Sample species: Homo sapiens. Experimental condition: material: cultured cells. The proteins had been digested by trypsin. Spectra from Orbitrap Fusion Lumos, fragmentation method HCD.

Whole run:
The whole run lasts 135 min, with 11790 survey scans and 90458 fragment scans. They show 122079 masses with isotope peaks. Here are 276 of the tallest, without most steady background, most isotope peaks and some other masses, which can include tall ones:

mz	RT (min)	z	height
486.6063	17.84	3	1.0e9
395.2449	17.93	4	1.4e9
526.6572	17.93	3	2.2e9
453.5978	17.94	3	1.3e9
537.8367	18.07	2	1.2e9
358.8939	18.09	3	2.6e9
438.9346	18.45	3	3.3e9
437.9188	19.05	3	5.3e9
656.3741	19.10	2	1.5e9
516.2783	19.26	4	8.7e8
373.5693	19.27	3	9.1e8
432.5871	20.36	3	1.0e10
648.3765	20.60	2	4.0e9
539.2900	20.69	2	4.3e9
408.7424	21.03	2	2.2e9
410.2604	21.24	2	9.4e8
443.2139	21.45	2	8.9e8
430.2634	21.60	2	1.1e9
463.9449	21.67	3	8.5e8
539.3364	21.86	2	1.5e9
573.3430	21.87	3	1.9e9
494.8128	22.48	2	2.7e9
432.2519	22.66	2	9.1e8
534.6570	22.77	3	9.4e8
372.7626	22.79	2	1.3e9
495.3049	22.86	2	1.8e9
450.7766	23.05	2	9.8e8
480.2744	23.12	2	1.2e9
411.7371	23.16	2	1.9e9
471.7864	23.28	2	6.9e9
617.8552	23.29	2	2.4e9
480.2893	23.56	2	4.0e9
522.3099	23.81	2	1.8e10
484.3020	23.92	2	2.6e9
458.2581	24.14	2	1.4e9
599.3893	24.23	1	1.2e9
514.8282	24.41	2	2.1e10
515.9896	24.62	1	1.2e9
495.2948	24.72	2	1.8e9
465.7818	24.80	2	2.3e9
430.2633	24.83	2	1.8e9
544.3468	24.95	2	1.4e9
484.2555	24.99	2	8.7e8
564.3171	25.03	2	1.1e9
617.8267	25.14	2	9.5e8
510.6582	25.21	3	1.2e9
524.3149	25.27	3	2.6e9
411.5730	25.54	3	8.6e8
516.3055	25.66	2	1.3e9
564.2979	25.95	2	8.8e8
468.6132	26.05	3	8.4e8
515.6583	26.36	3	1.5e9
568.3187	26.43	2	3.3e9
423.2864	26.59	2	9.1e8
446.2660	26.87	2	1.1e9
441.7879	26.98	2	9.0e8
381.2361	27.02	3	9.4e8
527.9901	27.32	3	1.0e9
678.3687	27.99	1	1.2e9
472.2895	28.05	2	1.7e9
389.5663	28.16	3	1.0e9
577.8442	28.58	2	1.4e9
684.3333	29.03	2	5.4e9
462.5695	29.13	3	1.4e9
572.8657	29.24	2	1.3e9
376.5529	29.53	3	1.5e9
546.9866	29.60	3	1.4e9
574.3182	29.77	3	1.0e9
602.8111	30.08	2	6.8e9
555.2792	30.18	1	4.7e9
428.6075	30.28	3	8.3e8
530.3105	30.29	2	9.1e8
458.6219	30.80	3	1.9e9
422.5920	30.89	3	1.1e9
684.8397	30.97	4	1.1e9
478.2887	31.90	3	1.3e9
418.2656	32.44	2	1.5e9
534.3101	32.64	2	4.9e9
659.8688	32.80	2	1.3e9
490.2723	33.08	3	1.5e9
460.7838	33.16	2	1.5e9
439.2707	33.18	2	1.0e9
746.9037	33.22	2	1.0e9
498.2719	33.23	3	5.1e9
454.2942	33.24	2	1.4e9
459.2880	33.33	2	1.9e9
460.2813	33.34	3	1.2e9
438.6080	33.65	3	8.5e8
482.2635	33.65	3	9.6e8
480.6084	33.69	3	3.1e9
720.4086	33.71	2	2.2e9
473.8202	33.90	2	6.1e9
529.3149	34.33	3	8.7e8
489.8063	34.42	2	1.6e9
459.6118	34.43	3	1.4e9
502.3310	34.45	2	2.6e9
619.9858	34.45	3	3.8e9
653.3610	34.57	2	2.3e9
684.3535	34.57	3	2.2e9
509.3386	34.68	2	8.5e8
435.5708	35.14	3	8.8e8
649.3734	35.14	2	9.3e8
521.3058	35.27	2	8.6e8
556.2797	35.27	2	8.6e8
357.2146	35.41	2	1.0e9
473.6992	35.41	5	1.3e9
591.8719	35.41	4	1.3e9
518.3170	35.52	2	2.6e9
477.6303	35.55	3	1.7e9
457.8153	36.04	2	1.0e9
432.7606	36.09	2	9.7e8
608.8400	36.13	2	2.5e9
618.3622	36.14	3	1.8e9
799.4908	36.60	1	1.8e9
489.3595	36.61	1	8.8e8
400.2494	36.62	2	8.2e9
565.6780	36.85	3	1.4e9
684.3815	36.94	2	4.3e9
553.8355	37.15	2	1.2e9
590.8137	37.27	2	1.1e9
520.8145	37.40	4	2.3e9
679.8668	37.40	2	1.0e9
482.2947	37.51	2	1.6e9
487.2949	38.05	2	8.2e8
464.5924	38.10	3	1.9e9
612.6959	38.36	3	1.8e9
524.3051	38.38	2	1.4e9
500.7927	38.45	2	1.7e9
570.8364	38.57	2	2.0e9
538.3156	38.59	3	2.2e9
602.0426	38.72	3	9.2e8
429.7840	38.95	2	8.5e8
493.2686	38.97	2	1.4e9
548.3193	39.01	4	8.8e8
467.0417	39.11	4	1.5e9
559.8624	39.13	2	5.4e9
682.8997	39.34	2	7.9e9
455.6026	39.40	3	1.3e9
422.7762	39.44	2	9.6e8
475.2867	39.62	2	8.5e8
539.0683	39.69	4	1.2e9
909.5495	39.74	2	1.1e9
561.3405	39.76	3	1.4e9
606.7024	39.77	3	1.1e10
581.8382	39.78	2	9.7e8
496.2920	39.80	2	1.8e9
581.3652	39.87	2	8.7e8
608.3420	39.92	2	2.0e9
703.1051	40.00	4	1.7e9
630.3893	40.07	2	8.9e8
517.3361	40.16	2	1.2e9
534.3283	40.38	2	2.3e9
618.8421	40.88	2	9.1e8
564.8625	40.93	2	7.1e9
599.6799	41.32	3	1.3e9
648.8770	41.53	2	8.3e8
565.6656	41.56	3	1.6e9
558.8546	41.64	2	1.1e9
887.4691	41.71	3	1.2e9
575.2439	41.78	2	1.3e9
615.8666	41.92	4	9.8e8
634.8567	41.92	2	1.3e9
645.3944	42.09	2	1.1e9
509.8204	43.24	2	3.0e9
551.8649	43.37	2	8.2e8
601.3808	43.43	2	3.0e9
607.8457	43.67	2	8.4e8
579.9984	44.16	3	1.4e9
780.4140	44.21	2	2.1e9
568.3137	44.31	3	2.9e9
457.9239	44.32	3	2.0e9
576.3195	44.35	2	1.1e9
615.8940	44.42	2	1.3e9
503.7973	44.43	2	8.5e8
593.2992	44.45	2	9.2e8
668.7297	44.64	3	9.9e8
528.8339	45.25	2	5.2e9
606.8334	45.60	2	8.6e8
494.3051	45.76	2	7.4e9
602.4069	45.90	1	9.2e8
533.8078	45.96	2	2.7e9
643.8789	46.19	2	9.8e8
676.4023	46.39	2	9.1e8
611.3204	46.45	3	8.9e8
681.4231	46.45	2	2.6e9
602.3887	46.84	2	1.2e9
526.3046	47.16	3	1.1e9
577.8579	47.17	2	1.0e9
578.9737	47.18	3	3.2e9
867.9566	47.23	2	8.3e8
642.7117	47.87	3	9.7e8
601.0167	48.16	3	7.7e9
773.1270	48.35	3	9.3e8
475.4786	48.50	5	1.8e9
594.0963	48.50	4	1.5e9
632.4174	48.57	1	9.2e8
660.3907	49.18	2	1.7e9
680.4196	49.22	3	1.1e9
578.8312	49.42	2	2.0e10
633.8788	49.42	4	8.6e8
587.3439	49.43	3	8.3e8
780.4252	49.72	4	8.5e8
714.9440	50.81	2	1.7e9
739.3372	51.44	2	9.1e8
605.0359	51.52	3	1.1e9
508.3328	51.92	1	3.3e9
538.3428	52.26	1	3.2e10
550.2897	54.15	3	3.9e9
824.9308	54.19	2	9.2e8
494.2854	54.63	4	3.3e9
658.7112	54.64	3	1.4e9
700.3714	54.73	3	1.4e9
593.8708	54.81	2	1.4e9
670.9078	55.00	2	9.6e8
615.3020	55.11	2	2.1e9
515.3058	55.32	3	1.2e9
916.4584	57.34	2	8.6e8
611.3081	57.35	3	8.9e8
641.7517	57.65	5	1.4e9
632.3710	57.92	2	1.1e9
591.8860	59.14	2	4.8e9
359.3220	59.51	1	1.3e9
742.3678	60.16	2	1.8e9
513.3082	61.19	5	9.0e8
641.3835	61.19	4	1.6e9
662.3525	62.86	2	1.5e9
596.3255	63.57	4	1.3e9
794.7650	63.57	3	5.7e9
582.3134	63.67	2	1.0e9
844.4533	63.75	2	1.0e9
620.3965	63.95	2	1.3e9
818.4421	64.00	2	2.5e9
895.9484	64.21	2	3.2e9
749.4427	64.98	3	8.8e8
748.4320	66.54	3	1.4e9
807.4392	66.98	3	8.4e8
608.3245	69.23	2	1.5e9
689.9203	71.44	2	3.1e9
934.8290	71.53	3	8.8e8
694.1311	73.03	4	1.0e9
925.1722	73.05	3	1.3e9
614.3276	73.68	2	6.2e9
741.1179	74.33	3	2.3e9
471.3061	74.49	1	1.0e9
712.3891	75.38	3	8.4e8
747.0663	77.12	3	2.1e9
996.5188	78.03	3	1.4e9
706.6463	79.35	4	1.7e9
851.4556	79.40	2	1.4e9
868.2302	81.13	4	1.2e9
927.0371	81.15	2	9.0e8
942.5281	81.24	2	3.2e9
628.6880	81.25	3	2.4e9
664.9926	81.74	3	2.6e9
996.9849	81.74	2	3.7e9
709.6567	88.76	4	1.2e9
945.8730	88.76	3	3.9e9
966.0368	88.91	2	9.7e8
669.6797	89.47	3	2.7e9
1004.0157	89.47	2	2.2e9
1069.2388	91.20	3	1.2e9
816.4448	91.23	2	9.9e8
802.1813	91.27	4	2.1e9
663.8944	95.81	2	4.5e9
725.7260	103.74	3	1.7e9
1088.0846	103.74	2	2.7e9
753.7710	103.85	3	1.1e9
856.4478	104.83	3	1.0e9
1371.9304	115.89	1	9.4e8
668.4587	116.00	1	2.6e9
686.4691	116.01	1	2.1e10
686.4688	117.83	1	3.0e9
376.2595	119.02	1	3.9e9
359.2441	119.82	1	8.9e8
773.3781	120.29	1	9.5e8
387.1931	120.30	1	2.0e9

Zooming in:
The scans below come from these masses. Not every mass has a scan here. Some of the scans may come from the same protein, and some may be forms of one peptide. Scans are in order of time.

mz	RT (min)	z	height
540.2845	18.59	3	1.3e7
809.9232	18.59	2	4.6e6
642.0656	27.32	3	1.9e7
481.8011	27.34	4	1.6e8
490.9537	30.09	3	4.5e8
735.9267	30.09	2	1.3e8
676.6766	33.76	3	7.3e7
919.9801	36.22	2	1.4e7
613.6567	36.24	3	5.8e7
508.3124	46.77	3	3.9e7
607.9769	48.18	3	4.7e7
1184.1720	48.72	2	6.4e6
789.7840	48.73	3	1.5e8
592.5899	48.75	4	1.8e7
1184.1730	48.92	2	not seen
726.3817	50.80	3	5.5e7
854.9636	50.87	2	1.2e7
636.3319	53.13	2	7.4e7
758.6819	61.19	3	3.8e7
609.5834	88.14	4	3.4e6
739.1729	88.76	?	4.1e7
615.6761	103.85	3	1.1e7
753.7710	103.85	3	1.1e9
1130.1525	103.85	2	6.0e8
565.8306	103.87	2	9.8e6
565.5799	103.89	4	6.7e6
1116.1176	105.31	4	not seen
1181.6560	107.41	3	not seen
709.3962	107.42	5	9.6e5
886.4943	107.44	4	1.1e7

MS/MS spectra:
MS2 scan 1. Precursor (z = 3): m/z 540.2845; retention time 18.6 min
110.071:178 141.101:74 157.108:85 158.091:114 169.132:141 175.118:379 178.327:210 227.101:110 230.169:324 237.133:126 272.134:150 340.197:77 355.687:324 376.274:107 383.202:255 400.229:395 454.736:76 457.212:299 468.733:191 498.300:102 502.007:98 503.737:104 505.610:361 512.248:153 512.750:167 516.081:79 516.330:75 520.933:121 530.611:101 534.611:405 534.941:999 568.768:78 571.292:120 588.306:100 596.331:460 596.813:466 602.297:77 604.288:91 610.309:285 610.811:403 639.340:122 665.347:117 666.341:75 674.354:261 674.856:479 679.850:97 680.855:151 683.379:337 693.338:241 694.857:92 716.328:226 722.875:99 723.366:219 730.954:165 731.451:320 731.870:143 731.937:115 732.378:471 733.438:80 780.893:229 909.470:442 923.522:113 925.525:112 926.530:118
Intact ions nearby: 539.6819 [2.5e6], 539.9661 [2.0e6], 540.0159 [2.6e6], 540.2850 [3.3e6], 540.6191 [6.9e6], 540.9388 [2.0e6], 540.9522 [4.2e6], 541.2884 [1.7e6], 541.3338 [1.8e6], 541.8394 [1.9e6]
Assignment: RDAGGPRPESPVPAGR (prob. 99%)
From: Phosphatidylserine synthase 2 (PTDSS2, Q9BVG9)
Fragment matches: y9+ 909.470, precursor-NH3+++ 534.611, b12++ isotope 610.811, y4+ 400.229, y1+ 175.118, y7+ 683.379, b7++ 355.687, b5+ 457.212, b12++ 610.309, y14++ 674.354, y4-NH3+ 383.202, b7-NH3+ 693.338, b9++ 468.733, b10++ isotope 512.750, b10++ 512.248, b2+ 272.134, y15++ 731.870, y14-H2O++ 665.347, y1-NH3+ 158.091, b10-NH3++ 503.737, y1-H2O+ 157.108

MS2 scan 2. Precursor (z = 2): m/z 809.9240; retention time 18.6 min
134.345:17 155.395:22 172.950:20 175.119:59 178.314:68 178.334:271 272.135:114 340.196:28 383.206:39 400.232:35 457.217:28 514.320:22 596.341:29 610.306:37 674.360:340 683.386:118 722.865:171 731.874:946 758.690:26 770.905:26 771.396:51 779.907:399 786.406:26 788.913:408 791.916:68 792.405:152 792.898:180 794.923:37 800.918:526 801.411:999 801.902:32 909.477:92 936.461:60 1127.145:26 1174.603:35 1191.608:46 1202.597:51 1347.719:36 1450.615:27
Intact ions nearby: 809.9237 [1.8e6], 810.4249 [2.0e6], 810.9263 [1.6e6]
Same neutral mass as scan 1, in a different charge state and at about the same time. The peaks in common include that scan's b5+, b12++, y1+, y4+, y7+, y9+, y14++ and y15++.
Assignment: RDAGGPRPESPVPAGR (prob. 99%)
From: Phosphatidylserine synthase 2 (PTDSS2, Q9BVG9)
Fragment matches: precursor-NH3++ 801.411, y15++ 731.874, precursor-H2O++ 800.918, y14++ 674.360, b15++ 722.865, y7+ 683.386, b2+ 272.135, y9+ 909.477, b9+ 936.461, y1+ 175.119, b12-NH3+ 1202.597, y4-NH3+ 383.206, b12++ 610.306, y14+ 1347.719, y4+ 400.232, y6+ 596.341, b5+ 457.217

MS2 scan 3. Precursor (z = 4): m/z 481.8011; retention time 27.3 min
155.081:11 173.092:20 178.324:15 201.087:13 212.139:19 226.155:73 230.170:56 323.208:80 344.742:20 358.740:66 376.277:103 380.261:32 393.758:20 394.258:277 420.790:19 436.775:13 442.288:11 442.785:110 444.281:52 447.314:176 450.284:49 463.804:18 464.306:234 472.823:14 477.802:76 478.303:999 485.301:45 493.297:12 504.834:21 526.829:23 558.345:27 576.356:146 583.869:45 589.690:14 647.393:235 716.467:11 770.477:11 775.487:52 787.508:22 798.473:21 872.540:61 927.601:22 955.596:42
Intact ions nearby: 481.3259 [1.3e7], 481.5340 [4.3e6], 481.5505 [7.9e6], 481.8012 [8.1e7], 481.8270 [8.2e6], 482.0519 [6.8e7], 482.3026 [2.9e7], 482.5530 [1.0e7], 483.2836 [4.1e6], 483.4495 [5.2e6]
Assignment: K[TMT6plex]EAPAPPK[TMT6plex]AEAK[TMT6plex] (prob. 35%); alternatively [TMT6plex]-KEAPAPPK[TMT6plex]AEAK[TMT6plex] (prob. 35%)
From: Large ribosomal subunit protein uL23 (RPL23A, P62750), if the peptide is right
Fragment matches, taking the likeliest candidate: y4+ 647.393, y2+ 447.314, y3+ 576.356, y1+ 376.277, intact tag 230.170, b9+++ 450.284, b3+ 558.345, b10+++ 493.297

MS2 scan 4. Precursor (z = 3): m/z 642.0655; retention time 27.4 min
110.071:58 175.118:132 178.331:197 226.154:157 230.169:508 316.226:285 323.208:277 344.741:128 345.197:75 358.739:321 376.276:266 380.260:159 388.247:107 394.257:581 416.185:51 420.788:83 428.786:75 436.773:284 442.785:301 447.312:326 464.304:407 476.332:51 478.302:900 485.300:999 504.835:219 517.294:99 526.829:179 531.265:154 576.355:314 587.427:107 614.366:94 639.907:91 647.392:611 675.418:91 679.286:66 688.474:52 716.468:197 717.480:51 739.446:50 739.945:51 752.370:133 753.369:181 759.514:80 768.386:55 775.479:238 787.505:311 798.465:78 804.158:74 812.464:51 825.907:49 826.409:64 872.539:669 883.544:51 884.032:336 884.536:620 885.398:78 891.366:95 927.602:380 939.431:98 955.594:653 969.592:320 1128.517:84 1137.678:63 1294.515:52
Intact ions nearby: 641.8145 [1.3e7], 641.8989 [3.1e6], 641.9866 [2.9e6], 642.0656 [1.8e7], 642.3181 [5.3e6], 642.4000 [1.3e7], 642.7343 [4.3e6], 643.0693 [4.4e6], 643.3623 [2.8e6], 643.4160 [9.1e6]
Assignment: [TMT6plex]-KEAPAPPK[TMT6plex]AEAK[TMT6plex] (prob. 30%); alternatively K[TMT6plex]EAPAPPK[TMT6plex]AEAK[TMT6plex] (prob. 25%)
From: Large ribosomal subunit protein uL23 (RPL23A, P62750), if the peptide is right
Fragment matches, taking the likeliest candidate: y4+ 647.392, intact tag 230.169, y2+ 447.312, y3+ 576.355, y1+ 376.276, y9-NH3++ 675.418, b10++ isotope 739.945, b10++ 739.446

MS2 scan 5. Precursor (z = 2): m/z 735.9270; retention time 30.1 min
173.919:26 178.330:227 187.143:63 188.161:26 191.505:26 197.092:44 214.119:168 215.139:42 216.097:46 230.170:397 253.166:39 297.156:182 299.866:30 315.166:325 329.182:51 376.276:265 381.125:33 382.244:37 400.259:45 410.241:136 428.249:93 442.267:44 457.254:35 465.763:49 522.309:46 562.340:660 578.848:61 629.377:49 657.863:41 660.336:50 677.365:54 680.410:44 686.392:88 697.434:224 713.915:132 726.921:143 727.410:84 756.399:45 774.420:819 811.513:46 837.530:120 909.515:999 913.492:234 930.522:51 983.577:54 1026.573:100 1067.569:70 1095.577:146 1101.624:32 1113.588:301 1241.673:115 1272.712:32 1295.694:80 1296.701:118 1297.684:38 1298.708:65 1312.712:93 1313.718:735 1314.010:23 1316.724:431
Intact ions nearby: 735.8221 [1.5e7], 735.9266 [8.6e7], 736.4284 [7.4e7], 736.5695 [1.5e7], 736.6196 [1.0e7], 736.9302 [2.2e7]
Assignment: VNTLIRPDGEK[TMT6plex] (prob. 99%)
From: Large ribosomal subunit protein uL23 (RPL23A, P62750)
Fragment matches: b8+ 909.515, y5+ 774.420, y3+ 562.340, intact tag 230.170, b3+ 315.166, y1+ 376.276, y6-NH3+ 913.492, b6+ 697.434, b3-H2O+ 297.156, b2+ 214.119, b10+ 1095.577, precursor-H2O++ 726.921, b4-H2O+ 410.241, y7-NH3+ 1026.573, b4+ 428.249, y10++ 686.392, precursor-NH3++ 727.410, int(TL-CO) 187.143, y8++ 578.848, y4+ 677.365, int(NTL) 329.182, y6+ 930.522, y4-NH3+ 660.336, y9++ 629.377, y6++ 465.763, y7++ 522.309, int(NT) 216.097, a4+ 400.259, int(NTLI) 442.267, b2-NH3+ 197.092, b6-NH3+ 680.410, int(TL) 215.139, y6-NH3++ 457.254

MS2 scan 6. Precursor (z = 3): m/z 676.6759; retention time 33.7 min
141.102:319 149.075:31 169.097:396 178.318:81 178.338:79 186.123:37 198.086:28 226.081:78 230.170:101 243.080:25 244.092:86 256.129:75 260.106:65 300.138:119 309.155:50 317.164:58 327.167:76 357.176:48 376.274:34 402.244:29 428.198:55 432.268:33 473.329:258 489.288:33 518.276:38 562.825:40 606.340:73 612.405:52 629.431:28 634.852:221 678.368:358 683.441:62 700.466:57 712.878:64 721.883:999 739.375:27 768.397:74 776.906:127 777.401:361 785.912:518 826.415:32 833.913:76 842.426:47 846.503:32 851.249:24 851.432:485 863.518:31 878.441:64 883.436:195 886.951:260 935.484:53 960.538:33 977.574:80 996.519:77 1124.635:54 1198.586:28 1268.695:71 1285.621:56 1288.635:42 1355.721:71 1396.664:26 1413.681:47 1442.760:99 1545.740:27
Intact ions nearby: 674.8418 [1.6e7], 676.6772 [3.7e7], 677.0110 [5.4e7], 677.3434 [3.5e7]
Assignment: SAPAMQSSGSFNYARPK[TMT6plex] (prob. 99%)
From: Palladin (PALLD, Q8WX93)
Fragment matches: y11++ 721.883, y12++ 785.912, y13++ 851.432, int(AP) 169.097, y12-NH3++ 777.401, y10++ 678.368, int(AP-CO) 141.102, y14++ 886.951, y2+ 473.329, y9++ 634.852, y12-H2O++ 776.906, int(PAM) 300.138, intact tag 230.170, y11+ 1442.760, y6+ 977.574, b4+ 327.167, b3+ 256.129, y8++ 606.340, y9+ 1268.695, y10+ 1355.721, int(MQ) 260.106, y14-NH3++ 878.441, y11-H2O++ 712.878, y4-NH3+ 683.441, y4+ 700.466, int(PAMQ) 428.198, y7+ 1124.635, y15++ 935.484, y3-NH3+ 612.405, b4-H2O+ 309.155, y13-H2O++ 842.426, y7++ 562.825, y1+ 376.274, y6++ 489.288, y5++ 432.268, y6-NH3+ 960.538, y5-NH3+ 846.503, y3+ 629.431

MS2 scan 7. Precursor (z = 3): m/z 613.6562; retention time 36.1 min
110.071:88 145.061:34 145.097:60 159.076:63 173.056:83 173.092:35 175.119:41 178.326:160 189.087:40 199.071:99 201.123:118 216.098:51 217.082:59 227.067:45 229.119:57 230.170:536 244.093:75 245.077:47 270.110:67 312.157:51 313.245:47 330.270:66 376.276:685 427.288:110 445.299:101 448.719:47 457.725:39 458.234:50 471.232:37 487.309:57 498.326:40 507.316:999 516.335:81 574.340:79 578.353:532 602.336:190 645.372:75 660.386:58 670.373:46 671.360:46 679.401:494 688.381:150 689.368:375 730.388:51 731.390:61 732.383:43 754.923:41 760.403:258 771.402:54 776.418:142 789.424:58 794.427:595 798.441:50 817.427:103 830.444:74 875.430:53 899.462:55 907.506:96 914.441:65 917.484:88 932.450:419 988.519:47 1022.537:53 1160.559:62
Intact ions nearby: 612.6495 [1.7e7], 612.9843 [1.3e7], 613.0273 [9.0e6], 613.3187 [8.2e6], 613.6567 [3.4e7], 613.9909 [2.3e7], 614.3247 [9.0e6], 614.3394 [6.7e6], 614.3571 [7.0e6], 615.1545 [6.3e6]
Assignment: GDASK[TMT6plex]EDIDTAMK[TMT6plex] (prob. 99%)
From: Hydroxyacyl-coenzyme A dehydrogenase, mitochondrial (HADH, Q16836)
Fragment matches: y2+ 507.316, y1+ 376.276, y5+ 794.427, intact tag 230.170, y3+ 578.353, y4+ 679.401, b7+ 932.450, int(SK[TMT6plex]ED) 689.368, int(K[TMT6plex]ED) 602.336, b5+ 688.381, y5-H2O+ 776.418, int(DI-CO) 201.123, int(SK[TMT6plex]-H2O) 427.288, b6+ 817.427, int(SK[TMT6plex]) 445.299, int(DT-H2O) 199.071, y6+ 907.506, b2+ 173.056, int(ASK[TMT6plex]) 516.335, int(SK[TMT6plex]E) 574.340, int(ASK[TMT6plex]E) 645.372, b3+ 244.093, b7-H2O+ 914.441, int(AS) 159.076, b9+ 1160.559, int(TA-CO) 145.097, int(DT) 217.082, a5+ 660.386, int(DI) 229.119, int(K[TMT6plex]E) 487.309, y7+ 1022.537, a3+ 216.098, y10++ 798.441, int(ED) 245.077, b5-NH3+ 671.360, b5-H2O+ 670.373, int(ED-H2O) 227.067, y9++ 754.923, int(ASK[TMT6plex]-H2O) 498.326, int(DT-CO) 189.087, b7-H2O++ 457.725, int(TA) 173.092, a2+ 145.061

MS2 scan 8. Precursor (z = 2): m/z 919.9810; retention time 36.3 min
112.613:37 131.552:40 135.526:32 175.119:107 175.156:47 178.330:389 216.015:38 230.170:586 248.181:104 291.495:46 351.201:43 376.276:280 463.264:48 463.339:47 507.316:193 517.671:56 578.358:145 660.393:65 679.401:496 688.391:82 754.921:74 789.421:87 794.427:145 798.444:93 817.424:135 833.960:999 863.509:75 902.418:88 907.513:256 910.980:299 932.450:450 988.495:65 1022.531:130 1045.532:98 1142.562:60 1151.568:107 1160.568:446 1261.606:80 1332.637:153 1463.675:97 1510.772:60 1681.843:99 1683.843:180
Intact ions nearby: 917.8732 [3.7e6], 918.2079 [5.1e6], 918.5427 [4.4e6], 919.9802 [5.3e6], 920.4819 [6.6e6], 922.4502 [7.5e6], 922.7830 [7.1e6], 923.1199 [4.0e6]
The same neutral mass as scan 7, in a different charge state and at about the same time. The peaks in common include scan 7's y2+, y3+, y4+, y5+, y6+, y7+, y9++ and y10++.
Assignment: GDASK[TMT6plex]EDIDTAMK[TMT6plex] (prob. 99%)
From: Hydroxyacyl-coenzyme A dehydrogenase, mitochondrial (HADH, Q16836)
Fragment matches: y11++ 833.960, intact tag 230.170, y4+ 679.401, b7+ 932.450, b9+ 1160.568, precursor-H2O++ 910.980, y1+ 376.276, y6+ 907.513, y2+ 507.316, b11+ 1332.637, y5+ 794.427, y3+ 578.358, b6+ 817.424, y7+ 1022.531, y8+ 1151.568, b8+ 1045.532, b12+ 1463.675, y10++ 798.444, y10-H2O++ 789.421, b5+ 688.391, b10+ 1261.606, y9++ 754.921, b9-H2O+ 1142.562

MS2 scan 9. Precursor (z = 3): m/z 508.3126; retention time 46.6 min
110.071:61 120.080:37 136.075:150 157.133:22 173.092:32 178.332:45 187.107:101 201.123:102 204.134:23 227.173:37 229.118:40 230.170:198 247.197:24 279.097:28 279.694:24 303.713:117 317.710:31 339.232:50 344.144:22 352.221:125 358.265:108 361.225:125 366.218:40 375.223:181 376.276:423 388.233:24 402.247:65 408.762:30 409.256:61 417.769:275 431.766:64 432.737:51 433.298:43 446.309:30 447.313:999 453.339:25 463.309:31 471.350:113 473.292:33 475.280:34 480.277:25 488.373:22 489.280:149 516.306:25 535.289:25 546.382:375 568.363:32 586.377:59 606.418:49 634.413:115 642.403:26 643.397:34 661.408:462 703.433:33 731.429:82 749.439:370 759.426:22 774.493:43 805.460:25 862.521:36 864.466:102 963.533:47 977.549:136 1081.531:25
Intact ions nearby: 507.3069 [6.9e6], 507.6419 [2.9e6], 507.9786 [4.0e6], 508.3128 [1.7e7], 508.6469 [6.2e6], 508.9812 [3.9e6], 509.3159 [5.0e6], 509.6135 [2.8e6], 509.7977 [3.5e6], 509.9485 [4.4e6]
Assignment: [TMT6plex]-KLYDIDVAK[TMT6plex] (prob. 90%); alternatively K[TMT6plex]LYDIDVAK[TMT6plex] (prob. 5%)
From: Large ribosomal subunit protein uL23 (RPL23A, P62750)
Fragment matches, taking the likeliest candidate: y2+ 447.313, y4+ 661.408, y1+ 376.276, y3+ 546.382, b4+ 749.439, intact tag 230.170, b4++ 375.223, Y immonium 136.075, b6++ 489.280, b6+ 977.549, b3+ 634.413, b2+ 471.350, b1+ 358.265, int(DI-CO) 201.123, b4-H2O+ 731.429, b5++ 431.766, a3+ 606.418, y5+ 774.493, b4-H2O++ 366.218, int(DI) 229.118, b2-H2O++ 227.173, b5+ 862.521, y4-H2O+ 643.397, b3++ 317.710, int(YD) 279.097, b6-H2O++ 480.277, b2-H2O+ 453.339, int(DID) 344.144

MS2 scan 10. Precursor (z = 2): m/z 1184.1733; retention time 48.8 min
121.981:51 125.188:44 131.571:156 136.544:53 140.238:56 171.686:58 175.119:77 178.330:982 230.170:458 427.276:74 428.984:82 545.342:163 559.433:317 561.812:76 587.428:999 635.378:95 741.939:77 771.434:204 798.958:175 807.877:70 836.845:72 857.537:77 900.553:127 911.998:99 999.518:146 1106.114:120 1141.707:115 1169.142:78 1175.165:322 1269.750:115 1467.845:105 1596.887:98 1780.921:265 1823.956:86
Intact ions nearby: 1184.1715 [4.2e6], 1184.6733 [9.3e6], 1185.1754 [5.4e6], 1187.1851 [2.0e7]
Assignment: [TMT6plex]-K[TMT6plex]PSEIQQVNNPELGLSR (prob. 99%)
From: Palladin (PALLD, Q8WX93)
Fragment matches: b1+ 587.428, intact tag 230.170, precursor-H2O++ 1175.165, a1+ 559.433, y16+ 1780.921, y7+ 771.434, b10++ 798.958, y5+ 545.342, y9+ 999.518, b4+ 900.553, b6+ 1141.707, b7+ 1269.750, b12++ 911.998, b10+ 1596.887, y1+ 175.119, b9++ 741.939

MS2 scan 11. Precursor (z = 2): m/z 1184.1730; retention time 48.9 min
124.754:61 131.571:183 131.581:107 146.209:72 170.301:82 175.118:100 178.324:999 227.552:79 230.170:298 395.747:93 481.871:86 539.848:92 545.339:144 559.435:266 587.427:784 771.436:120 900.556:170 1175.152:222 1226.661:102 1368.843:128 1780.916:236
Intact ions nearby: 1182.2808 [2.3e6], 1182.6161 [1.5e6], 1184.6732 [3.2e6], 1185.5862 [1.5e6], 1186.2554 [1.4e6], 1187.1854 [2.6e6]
The same precursor as scan 10 and at about the same time. Recurring here: scan 10's b1+, b4+, y1+, y5+, y7+ and y16+.
Assignment: [TMT6plex]-K[TMT6plex]PSEIQQVNNPELGLSR (prob. 90%)
From: Palladin (PALLD, Q8WX93)
Fragment matches: b1+ 587.427, intact tag 230.170, a1+ 559.435, y16+ 1780.916, b4+ 900.556, y5+ 545.339, y7+ 771.436, y11+ 1226.661, y1+ 175.118

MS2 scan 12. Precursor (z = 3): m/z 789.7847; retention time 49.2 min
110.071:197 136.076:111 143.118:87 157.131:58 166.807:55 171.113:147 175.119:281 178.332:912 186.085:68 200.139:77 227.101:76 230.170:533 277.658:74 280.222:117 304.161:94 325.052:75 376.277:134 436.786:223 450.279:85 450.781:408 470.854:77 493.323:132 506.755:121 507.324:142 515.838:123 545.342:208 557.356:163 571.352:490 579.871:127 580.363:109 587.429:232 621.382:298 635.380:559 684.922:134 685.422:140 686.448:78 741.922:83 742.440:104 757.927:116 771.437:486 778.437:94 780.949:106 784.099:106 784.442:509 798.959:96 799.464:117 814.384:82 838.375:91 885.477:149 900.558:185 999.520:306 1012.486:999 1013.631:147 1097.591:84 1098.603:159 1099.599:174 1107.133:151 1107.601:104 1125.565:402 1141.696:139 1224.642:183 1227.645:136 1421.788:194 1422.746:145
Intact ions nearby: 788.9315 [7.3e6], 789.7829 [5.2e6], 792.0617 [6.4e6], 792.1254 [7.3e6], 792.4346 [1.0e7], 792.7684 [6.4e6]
Same neutral mass as scan 10, in a different charge state and at about the same time. The peaks in common include that scan's b1+, b4+, b6+, b10++, y1+, y5+, y7+ and y9+.
Assignment: [TMT6plex]-K[TMT6plex]PSEIQQVNNPELGLSR (prob. 99%)
From: Palladin (PALLD, Q8WX93)
Fragment matches: b7++ 635.380, intact tag 230.170, b6++ 571.352, y7+ 771.437, b4++ 450.781, y9+ 999.520, y1+ 175.119, b1+ 587.429, y5+ 545.342, b4+ 900.558, y10+ isotope 1099.599, y10+ 1098.603, y8+ 885.477, b5+ 1013.631, b5++ 507.324, b8++ isotope 685.422, b6+ 1141.696, b8++ 684.922, b10++ isotope 799.464, precursor-NH3+++ 784.099, b10++ 798.959

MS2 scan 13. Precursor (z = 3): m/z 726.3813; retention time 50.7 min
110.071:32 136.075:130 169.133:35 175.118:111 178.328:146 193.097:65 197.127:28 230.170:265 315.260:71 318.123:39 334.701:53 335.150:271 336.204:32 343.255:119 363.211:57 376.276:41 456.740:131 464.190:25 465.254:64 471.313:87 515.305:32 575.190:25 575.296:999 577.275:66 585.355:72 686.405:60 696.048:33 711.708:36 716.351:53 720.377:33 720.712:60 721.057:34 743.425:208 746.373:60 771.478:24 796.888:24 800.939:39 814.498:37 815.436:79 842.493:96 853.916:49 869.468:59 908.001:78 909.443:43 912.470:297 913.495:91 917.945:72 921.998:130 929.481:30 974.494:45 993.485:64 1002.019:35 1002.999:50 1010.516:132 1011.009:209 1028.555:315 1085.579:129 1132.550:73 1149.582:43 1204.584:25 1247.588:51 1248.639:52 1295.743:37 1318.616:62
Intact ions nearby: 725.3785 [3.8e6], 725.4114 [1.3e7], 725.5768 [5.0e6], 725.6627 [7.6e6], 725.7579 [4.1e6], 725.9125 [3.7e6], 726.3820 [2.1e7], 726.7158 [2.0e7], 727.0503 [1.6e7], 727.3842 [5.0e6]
Assignment: [TMT6plex]-LQNTGVADGYPVRLEC[Carbamidomethyl]R (prob. 99%)
From: Palladin (PALLD, Q8WX93)
Fragment matches: y9++ 575.296, b8+ 1028.555, y7-NH3+ 912.470, y2+ 335.150, intact tag 230.170, b5+ 743.425, y7-NH3++ 456.740, b15++ 921.998, Y immonium 136.075, b9+ 1085.579, b1+ 343.255, y1+ 175.118, b6+ 842.493, b15-NH3++ 913.495, b2+ 471.313, y9-NH3+ 1132.550, y16++ 917.945, b3+ 585.355, a1+ 315.260, y4+ 577.275, y7++ 465.254, y11-NH3+ 1318.616, y13++ 746.373, precursor-NH3+++ 720.712, b4+ 686.405, y5-NH3+ 716.351, b10+ 1248.639, y10-NH3+ 1247.588, y15++ 853.916, y9+ 1149.582, y16-NH3++ 909.443, b13++ 800.939, y2-NH3+ 318.123, a6+ 814.498, b16++ 1002.019, int(PV-CO) 169.133, precursor-H2O+++ 720.377, int(PV) 197.127, y3+ 464.190, y14++ 796.888

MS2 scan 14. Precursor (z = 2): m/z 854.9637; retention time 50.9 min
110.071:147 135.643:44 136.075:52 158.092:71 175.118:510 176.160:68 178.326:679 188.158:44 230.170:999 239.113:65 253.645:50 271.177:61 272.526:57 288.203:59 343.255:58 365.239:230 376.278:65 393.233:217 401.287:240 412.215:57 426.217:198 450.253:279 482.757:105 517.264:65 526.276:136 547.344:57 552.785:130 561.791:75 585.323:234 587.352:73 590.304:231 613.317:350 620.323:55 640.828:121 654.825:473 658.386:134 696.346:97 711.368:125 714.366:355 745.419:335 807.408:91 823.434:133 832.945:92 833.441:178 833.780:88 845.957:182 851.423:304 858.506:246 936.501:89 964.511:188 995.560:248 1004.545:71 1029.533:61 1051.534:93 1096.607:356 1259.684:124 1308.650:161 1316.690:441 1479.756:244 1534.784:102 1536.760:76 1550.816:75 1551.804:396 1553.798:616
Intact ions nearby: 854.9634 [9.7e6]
Assignment: [TMT6plex]-YGYTHLSAGELLR (prob. 99%)
From: UMP-CMP kinase (CMPK1, P30085)
Fragment matches: intact tag 230.170, y1+ 175.118, b10++ 654.825, y12+ 1316.690, y10+ 1096.607, b4+ 714.366, b3+ 613.317, y7+ 745.419, b5+ 851.423, b2+ 450.253, y9+ 995.560, y8+ 858.506, y3+ 401.287, a3+ 585.323, b9++ 590.304, a1+ 365.239, b1+ 393.233, b6+ 964.511, precursor-H2O++ 845.957, b10+ 1308.650, H immonium 110.071, b7++ 526.276, y6+ 658.386, a5+ 823.434, b8-H2O++ 552.785, b11++ 711.368, y11+ 1259.684, b6++ 482.757, b4-H2O+ 696.346, b7+ 1051.534, b8++ 561.791, y5+ 587.352, y1-NH3+ 158.092, b7-H2O++ 517.264, int(TH) 239.113, y2-NH3+ 271.177, y2+ 288.203, Y immonium 136.075

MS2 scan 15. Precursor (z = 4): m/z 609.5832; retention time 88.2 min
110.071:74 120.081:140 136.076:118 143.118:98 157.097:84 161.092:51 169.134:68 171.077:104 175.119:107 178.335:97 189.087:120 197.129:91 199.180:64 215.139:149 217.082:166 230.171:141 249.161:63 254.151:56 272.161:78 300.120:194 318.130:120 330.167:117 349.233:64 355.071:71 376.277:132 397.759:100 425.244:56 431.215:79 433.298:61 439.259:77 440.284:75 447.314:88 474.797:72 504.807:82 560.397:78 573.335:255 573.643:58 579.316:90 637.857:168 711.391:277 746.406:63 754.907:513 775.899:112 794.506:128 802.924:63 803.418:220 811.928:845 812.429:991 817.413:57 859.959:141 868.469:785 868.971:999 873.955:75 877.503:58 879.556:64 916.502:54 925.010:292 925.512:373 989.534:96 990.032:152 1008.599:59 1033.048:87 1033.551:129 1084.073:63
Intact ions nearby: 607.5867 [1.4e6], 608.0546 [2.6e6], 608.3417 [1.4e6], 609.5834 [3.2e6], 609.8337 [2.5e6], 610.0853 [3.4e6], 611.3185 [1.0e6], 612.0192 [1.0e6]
Assignment: VGLTSEILNSFEHEFLSK[TMT6plex]R (prob. 99%)
From: DNA polymerase alpha subunit B (POLA2, Q14181)
Fragment matches: y12++ isotope 868.971, y11++ isotope 812.429, y11++ 811.928, y12++ 868.469, y10++ 754.907, y13++ isotope 925.512, y13++ 925.010, y9++ 711.391, y7++ 573.335, y11-NH3++ 803.418, int(TSE-H2O) 300.120, y8++ 637.857, int(SE) 217.082, y14++ isotope 990.032, int(LT) 215.139, y12-NH3++ 859.959, intact tag 230.171, F immonium 120.081, y15++ isotope 1033.551, int(TS) 189.087, int(TSE) 318.130, int(SEI) 330.167, y1+ 175.119, int(TS-H2O) 171.077, y14++ 989.534, int(LT-H2O) 197.129, y12+++ 579.316, y15++ 1033.048, b2+ 157.097, y6++ 504.807, int(LTSE) 431.215, int(GLT) 272.161, y5++ 440.284, H immonium 110.071, y5+ 879.556, y11-H2O++ 802.924, y6+ 1008.599, int(GLT-H2O) 254.151, y13-NH3++ 916.502, int(TS-CO) 161.092

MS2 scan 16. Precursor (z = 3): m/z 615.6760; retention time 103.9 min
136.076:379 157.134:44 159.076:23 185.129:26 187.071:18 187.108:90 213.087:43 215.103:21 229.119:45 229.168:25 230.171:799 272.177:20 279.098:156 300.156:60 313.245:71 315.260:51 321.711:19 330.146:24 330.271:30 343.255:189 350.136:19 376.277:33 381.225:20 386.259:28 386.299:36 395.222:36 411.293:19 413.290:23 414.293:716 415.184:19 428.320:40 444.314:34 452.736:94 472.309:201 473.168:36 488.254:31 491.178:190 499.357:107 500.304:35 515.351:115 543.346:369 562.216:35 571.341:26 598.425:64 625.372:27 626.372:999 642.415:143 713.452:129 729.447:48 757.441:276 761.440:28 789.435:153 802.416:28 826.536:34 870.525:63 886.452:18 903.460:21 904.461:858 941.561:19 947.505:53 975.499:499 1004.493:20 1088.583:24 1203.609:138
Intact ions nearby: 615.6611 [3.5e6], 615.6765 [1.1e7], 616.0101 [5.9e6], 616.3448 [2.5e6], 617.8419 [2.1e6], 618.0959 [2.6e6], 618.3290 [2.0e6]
Assignment: not identified

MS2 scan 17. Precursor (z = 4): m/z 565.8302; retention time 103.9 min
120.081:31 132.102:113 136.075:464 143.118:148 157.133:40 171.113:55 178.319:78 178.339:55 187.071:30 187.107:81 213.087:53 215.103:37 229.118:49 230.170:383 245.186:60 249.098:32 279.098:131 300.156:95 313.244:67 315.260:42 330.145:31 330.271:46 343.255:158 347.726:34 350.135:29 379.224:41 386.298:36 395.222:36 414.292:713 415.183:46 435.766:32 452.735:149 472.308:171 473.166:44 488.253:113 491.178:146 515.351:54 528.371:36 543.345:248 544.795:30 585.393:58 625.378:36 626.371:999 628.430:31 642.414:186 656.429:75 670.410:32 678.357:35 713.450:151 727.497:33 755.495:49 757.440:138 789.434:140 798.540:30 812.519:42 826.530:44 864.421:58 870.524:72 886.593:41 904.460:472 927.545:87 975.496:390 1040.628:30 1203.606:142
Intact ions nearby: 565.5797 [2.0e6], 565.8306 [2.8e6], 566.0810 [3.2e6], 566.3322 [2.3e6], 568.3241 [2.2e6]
Assignment: [TMT6plex]-LAPDYDALDVANK[TMT6plex]IGII selected as M+1 (prob. 99%)
From: Large ribosomal subunit protein uL23 (RPL23A, P62750)
Fragment matches: b4+ 626.371, b2+ 414.292, b6+ 904.460, Y immonium 136.075, b7+ 975.496, intact tag 230.170, int(ANK[TMT6plex]) 543.345, int(VANK[TMT6plex]) 642.414, int(NK[TMT6plex]) 472.308, b1+ 343.255, int(VA-CO) 143.118, int(PDYD) 491.178, b9+ 1203.606, b5+ 789.434, int(DY) 279.098, y1+ 132.102, int(DAL) 300.156, int(DV-CO) 187.107, int(ANK[TMT6plex]I) 656.429, y2+ 245.186, int(NK[TMT6plex]I) 585.393, int(VA) 171.113, int(PD) 213.087, int(LD) 229.118, int(DALD) 415.183, a1+ 315.260, y6+ 886.593, int(DV) 215.103, int(K[TMT6plex]IG) 528.371, a2+ 386.298, int(DA) 187.071, int(YDA) 350.135

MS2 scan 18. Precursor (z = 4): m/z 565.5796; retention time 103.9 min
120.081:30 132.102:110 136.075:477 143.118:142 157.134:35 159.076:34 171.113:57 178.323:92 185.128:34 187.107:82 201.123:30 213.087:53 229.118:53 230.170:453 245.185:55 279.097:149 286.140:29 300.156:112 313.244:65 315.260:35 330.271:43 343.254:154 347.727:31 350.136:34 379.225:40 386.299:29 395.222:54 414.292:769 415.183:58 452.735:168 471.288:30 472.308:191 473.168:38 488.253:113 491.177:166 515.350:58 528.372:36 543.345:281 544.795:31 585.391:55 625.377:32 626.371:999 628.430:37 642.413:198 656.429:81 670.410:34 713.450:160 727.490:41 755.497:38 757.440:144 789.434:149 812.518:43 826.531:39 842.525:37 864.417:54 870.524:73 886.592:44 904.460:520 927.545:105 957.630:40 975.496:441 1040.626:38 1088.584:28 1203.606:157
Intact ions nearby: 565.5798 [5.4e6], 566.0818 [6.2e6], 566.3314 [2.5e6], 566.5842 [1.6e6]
Assignment: [TMT6plex]-LAPDYDALDVANK[TMT6plex]IGII (prob. 99%)
From: Large ribosomal subunit protein uL23 (RPL23A, P62750)
Fragment matches: b4+ 626.371, b2+ 414.292, b6+ 904.460, Y immonium 136.075, intact tag 230.170, b7+ 975.496, int(ANK[TMT6plex]) 543.345, int(VANK[TMT6plex]) 642.413, int(NK[TMT6plex]) 472.308, int(PDYD) 491.177, b9+ 1203.606, b1+ 343.254, int(DY) 279.097, b5+ 789.434, int(VA-CO) 143.118, int(DAL) 300.156, y1+ 132.102, int(ANK[TMT6plex]I) 656.429, int(DALD) 415.183, int(VA) 171.113, y2+ 245.185, int(NK[TMT6plex]I) 585.391, int(LD) 229.118, int(PD) 213.087, y6+ 886.592, y7+ 957.630, int(K[TMT6plex]IG) 528.372, int(AL-CO) 157.134, a1+ 315.260, int(AL) 185.128, int(YDA) 350.136, int(LD-CO) 201.123, a2+ 386.299, int(DVA) 286.140, b8+ 1088.584

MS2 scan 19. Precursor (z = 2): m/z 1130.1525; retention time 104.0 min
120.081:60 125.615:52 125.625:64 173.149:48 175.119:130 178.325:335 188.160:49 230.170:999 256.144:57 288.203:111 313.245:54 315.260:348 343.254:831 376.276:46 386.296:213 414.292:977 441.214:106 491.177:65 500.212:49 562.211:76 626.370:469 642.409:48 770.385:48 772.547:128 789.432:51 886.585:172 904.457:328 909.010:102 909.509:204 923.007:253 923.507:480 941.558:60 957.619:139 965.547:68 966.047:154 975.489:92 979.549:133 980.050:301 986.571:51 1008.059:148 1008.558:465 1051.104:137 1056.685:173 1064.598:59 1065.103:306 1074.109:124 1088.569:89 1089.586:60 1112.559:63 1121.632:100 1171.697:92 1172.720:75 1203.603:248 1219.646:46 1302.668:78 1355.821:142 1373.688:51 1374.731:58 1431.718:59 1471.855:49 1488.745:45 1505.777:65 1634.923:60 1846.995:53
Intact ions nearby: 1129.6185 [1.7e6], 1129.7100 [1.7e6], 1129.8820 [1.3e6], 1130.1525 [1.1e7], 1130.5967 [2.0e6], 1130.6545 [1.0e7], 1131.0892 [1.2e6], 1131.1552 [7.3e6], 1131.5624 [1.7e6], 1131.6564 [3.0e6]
Same neutral mass as scan 18, in a different charge state and at about the same time. Recurring here: scan 18's b4+, b5+, b6+, b7+, b8+, b9+, y6+ and y7+.
Assignment: [TMT6plex]-LAPDYDALDVANK[TMT6plex]IGII (prob. 99%)
From: Large ribosomal subunit protein uL23 (RPL23A, P62750)
Fragment matches: intact tag 230.170, b2+ 414.292, b1+ 343.254, y15++ 923.507, b4+ 626.370, a1+ 315.260, b6+ 904.457, b14++ isotope 980.050, b13++ 923.007, b9+ 1203.603, a2+ 386.296, y8+ 1056.685, y6+ 886.585, b15++ 1008.059, y11+ 1355.821, y7+ 957.619, b14++ 979.549, y5+ 772.547, precursor-NH3++ 1121.632, b7+ 975.489, b8+ 1088.569, b10+ 1302.668, int(PDYDA) 562.211, int(PDYD) 491.177, b16++ 1064.598, b5+ 789.432, b11+ 1373.688, int(VANK[TMT6plex]) 642.409

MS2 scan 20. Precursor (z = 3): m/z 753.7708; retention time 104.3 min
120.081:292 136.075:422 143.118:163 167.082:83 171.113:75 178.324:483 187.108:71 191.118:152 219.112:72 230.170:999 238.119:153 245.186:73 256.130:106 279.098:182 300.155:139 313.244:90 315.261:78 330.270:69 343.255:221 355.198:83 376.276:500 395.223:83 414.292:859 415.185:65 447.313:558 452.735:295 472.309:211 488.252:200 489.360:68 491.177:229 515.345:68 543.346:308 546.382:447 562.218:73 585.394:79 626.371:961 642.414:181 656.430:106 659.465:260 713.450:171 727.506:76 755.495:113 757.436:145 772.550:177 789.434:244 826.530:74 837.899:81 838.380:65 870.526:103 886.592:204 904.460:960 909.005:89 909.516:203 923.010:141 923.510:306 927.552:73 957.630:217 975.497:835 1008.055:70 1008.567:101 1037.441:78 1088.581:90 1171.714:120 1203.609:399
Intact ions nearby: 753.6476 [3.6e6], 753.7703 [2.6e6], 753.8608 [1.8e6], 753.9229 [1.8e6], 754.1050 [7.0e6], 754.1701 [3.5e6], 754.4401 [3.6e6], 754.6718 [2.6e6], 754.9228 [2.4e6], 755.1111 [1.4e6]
Same neutral mass as scan 19, at another charge and at about the same time. The peaks in common include that scan's b8+, b9+, b13++, b15++, y5+, y6+, y7+ and y15++.
Assignment: [TMT6plex]-LAPDYDALDVANK[TMT6plex]IGII (prob. 99%)
From: Large ribosomal subunit protein uL23 (RPL23A, P62750)
Fragment matches: intact tag 230.170, b4+ 626.371, b6+ 904.460, b2+ 414.292, b7+ 975.497, Y immonium 136.075, b9+ 1203.609, int(ANK[TMT6plex]) 543.346, y15++ 923.510, b5+ 789.434, int(PDYD) 491.177, b1+ 343.255, y7+ 957.630, int(NK[TMT6plex]) 472.309, y6+ 886.592, int(DY) 279.098, int(VANK[TMT6plex]) 642.414, y5+ 772.550, int(VA-CO) 143.118, b13++ 923.010, int(DAL) 300.155, y9+ 1171.714, int(ANK[TMT6plex]I) 656.430, b8+ 1088.581, int(NK[TMT6plex]I) 585.394, a1+ 315.261, int(VA) 171.113, int(PDYDA) 562.218, y2+ 245.186, b15++ 1008.055, int(DALD) 415.185

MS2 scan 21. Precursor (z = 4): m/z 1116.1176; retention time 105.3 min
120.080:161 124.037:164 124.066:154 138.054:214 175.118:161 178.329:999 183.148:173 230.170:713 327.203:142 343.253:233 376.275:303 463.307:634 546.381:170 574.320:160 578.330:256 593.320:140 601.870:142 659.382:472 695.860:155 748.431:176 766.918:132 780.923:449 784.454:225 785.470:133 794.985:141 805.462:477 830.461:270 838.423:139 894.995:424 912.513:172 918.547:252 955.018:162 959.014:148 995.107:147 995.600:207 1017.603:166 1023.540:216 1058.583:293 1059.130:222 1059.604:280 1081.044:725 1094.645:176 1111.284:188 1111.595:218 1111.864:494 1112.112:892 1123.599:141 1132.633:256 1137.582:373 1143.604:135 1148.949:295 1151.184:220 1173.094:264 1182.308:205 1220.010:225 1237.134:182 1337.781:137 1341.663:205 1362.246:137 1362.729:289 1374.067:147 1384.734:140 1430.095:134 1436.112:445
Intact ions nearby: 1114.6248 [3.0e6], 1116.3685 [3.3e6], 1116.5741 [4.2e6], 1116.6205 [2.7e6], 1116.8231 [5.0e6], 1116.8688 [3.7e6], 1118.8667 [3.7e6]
Assignment: [TMT6plex]-ILQC[Carbamidomethyl]TK[TMT6plex]DNEVEQEDLAQSLSLVK[TMT6plex]DVIGAVDSK[TMT6plex] (prob. 99%)
From: A-kinase anchor protein 13 (AKAP13, Q12802)
Fragment matches: precursor-NH3++++ isotope 1112.112, b14++ 1081.044, intact tag 230.170, y2+ 463.307, precursor-NH3++++ 1111.864, y6+ 805.462, b7++ 659.382, b9++ 780.923, b11++ 894.995, b15++ 1137.582, y1+ 376.275, b24+++ 1148.949, b31+++ 1362.729, b10++ 830.461, b16++ 1173.094, y3+ 578.330, y9+ 1132.633, y7+ 918.547, b1+ 343.253, y16++ 1059.130, y18++ 1151.184, precursor-H2O++++ 1111.595, b13++ 1023.540, b17++ 1237.134, y17++ 1094.645, y5+ 748.431, y8+ 1017.603, b12++ 959.014, y15++ 995.107, b6++ 601.870, y11++ 794.985

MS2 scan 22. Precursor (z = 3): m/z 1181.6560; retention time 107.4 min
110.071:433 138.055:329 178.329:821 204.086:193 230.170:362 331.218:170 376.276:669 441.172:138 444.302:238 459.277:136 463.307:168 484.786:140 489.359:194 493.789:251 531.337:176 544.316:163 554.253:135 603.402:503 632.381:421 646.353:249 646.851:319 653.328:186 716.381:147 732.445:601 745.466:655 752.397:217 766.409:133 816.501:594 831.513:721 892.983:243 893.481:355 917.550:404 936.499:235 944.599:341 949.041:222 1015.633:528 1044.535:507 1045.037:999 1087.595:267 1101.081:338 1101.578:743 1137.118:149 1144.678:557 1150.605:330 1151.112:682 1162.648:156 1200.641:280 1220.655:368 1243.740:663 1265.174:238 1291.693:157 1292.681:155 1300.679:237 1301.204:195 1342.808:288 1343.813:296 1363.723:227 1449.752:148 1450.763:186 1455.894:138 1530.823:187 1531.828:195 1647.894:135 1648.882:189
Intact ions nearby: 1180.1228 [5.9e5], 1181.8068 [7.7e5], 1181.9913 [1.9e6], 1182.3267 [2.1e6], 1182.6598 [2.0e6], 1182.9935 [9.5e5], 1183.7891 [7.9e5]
Assignment: [TMT6plex]-TLSTIATSTDAASVVHSTDLVVEAIVENLK[TMT6plex] (prob. 99%)
From: Hydroxyacyl-coenzyme A dehydrogenase, mitochondrial (HADH, Q16836)
Fragment matches: b19++ isotope 1045.037, b20++ isotope 1101.578, y5+ 831.513, b21++ isotope 1151.112, y1+ 376.276, y9+ 1243.740, b5+ 745.466, y4+ 732.445, b6+ 816.501, y8+ 1144.678, y7+ 1015.633, b19++ 1044.535, y3+ 603.402, H immonium 110.071, b4+ 632.381, b7+ 917.550, b10+ 1220.655, intact tag 230.170, b16++ isotope 893.481, y6+ 944.599, b20++ 1101.081, b21++ 1150.605, y10+ isotope 1343.813, y10+ 1342.808, b16++ 892.983, b2+ 444.302, b17++ 936.499, b14-H2O+ isotope 1531.828, y2+ 489.359, b14-H2O+ 1530.823, b13+ isotope 1450.763, b3+ 531.337, b1+ 331.218, b11+ 1291.693, b13+ 1449.752, int(HSTD) 441.172, y11+ 1455.894, b15+ 1647.894

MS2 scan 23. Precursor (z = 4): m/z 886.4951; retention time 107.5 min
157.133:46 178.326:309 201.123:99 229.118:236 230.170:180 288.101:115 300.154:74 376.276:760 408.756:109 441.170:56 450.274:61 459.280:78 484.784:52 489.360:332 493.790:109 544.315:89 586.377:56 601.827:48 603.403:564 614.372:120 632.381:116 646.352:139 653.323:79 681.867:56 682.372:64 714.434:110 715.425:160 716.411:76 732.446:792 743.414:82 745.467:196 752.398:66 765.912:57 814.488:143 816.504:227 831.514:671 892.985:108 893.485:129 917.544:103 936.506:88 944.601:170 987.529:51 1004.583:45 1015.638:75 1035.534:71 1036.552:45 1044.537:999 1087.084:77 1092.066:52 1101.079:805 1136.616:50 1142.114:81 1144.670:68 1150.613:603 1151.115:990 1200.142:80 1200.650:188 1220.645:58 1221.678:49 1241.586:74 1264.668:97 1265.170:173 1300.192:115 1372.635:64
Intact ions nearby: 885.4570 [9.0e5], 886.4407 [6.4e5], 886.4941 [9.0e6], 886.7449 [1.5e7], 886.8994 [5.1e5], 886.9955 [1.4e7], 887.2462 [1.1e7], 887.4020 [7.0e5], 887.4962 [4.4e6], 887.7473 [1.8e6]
The same neutral mass as scan 22, at another charge and at about the same time. Shared peaks include that scan's y1+, y2+, y3+, y4+, y5+, y6+, y7+ and y8+.
Assignment: [TMT6plex]-TLSTIATSTDAASVVHSTDLVVEAIVENLK[TMT6plex] (prob. 99%)
From: Hydroxyacyl-coenzyme A dehydrogenase, mitochondrial (HADH, Q16836)
Fragment matches: b19++ 1044.537, b21++ isotope 1151.115, b20++ 1101.079, y4+ 732.446, y1+ 376.276, y5+ 831.514, b21++ 1150.613, y3+ 603.403, y2+ 489.360, int(DL) 229.118, b6+ 816.504, b5+ 745.467, b22++ isotope 1200.650, intact tag 230.170, b23++ isotope 1265.170, y6+ 944.601, y4-NH3+ 715.425, y5-NH3+ 814.488, b16++ isotope 893.485, b4-H2O+ 614.372, b4+ 632.381, b24++ 1300.192, y4-H2O+ 714.434, b16++ 892.985, b7+ 917.544, int(LS) 201.123, b23++ 1264.668, b17++ 936.506, b22++ 1200.142, y7+ 1015.638, int(VEA) 300.154, b19-H2O++ 1035.534, y8+ 1144.670, y3-NH3+ 586.377, int(HSTD) 441.170, b20-H2O++ 1092.066, b8+ 1004.583

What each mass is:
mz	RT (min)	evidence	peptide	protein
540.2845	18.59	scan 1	RDAGGPRPESPVPAGR	PTDSS2
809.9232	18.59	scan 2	RDAGGPRPESPVPAGR	PTDSS2
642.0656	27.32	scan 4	[TMT6plex]-KEAPAPPK[TMT6plex]AEAK[TMT6plex] (only a guess)	RPL23A, if the peptide is right
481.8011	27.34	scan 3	K[TMT6plex]EAPAPPK[TMT6plex]AEAK[TMT6plex] (only a guess)	RPL23A, if the peptide is right
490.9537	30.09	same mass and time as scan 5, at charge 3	VNTLIRPDGEK[TMT6plex]	RPL23A
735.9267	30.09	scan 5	VNTLIRPDGEK[TMT6plex]	RPL23A
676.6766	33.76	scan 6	SAPAMQSSGSFNYARPK[TMT6plex]	PALLD
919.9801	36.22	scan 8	GDASK[TMT6plex]EDIDTAMK[TMT6plex]	HADH
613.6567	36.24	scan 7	GDASK[TMT6plex]EDIDTAMK[TMT6plex]	HADH
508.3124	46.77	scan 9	[TMT6plex]-KLYDIDVAK[TMT6plex] (site uncertain)	RPL23A
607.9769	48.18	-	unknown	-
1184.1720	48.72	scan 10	[TMT6plex]-K[TMT6plex]PSEIQQVNNPELGLSR	PALLD
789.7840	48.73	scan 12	[TMT6plex]-K[TMT6plex]PSEIQQVNNPELGLSR	PALLD
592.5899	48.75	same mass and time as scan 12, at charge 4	[TMT6plex]-K[TMT6plex]PSEIQQVNNPELGLSR	PALLD
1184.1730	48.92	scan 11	[TMT6plex]-K[TMT6plex]PSEIQQVNNPELGLSR	PALLD
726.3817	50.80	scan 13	[TMT6plex]-LQNTGVADGYPVRLEC[Carbamidomethyl]R	PALLD
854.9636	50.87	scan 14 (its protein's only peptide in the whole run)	[TMT6plex]-YGYTHLSAGELLR	CMPK1 (rests on one peptide)
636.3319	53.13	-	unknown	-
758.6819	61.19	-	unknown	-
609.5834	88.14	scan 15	VGLTSEILNSFEHEFLSK[TMT6plex]R	POLA2
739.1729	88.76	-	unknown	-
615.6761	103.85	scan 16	unknown	-
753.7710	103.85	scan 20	[TMT6plex]-LAPDYDALDVANK[TMT6plex]IGII	RPL23A
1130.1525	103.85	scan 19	[TMT6plex]-LAPDYDALDVANK[TMT6plex]IGII	RPL23A
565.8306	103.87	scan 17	[TMT6plex]-LAPDYDALDVANK[TMT6plex]IGII selected as M+1	RPL23A
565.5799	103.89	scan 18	[TMT6plex]-LAPDYDALDVANK[TMT6plex]IGII	RPL23A
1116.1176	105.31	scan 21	[TMT6plex]-ILQC[Carbamidomethyl]TK[TMT6plex]DNEVEQEDLAQSLSLVK[TMT6plex]DVIGAVDSK[TMT6plex]	AKAP13
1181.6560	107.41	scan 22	[TMT6plex]-TLSTIATSTDAASVVHSTDLVVEAIVENLK[TMT6plex]	HADH
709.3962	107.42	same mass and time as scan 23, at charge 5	[TMT6plex]-TLSTIATSTDAASVVHSTDLVVEAIVENLK[TMT6plex]	HADH
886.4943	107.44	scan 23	[TMT6plex]-TLSTIATSTDAASVVHSTDLVVEAIVENLK[TMT6plex]	HADH

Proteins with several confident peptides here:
- Scans 5, 9, 17, 18, 19 and 20: 3 peptides of Large ribosomal subunit protein uL23 (RPL23A, P62750). These scans cover residues 115-134 and 140-156 of its 156 residues. Scans 3 and 4 may belong here too.
- Scans 6, 10, 11, 12 and 13: 3 peptides of Palladin (PALLD, Q8WX93). These scans cover residues 580-596, 719-735 and 1240-1256 of its 1383 residues.
- Scans 7, 8, 22 and 23: 2 peptides of Hydroxyacyl-coenzyme A dehydrogenase, mitochondrial (HADH, Q16836). These scans cover residues 96-125 and 237-249 of its 314 residues.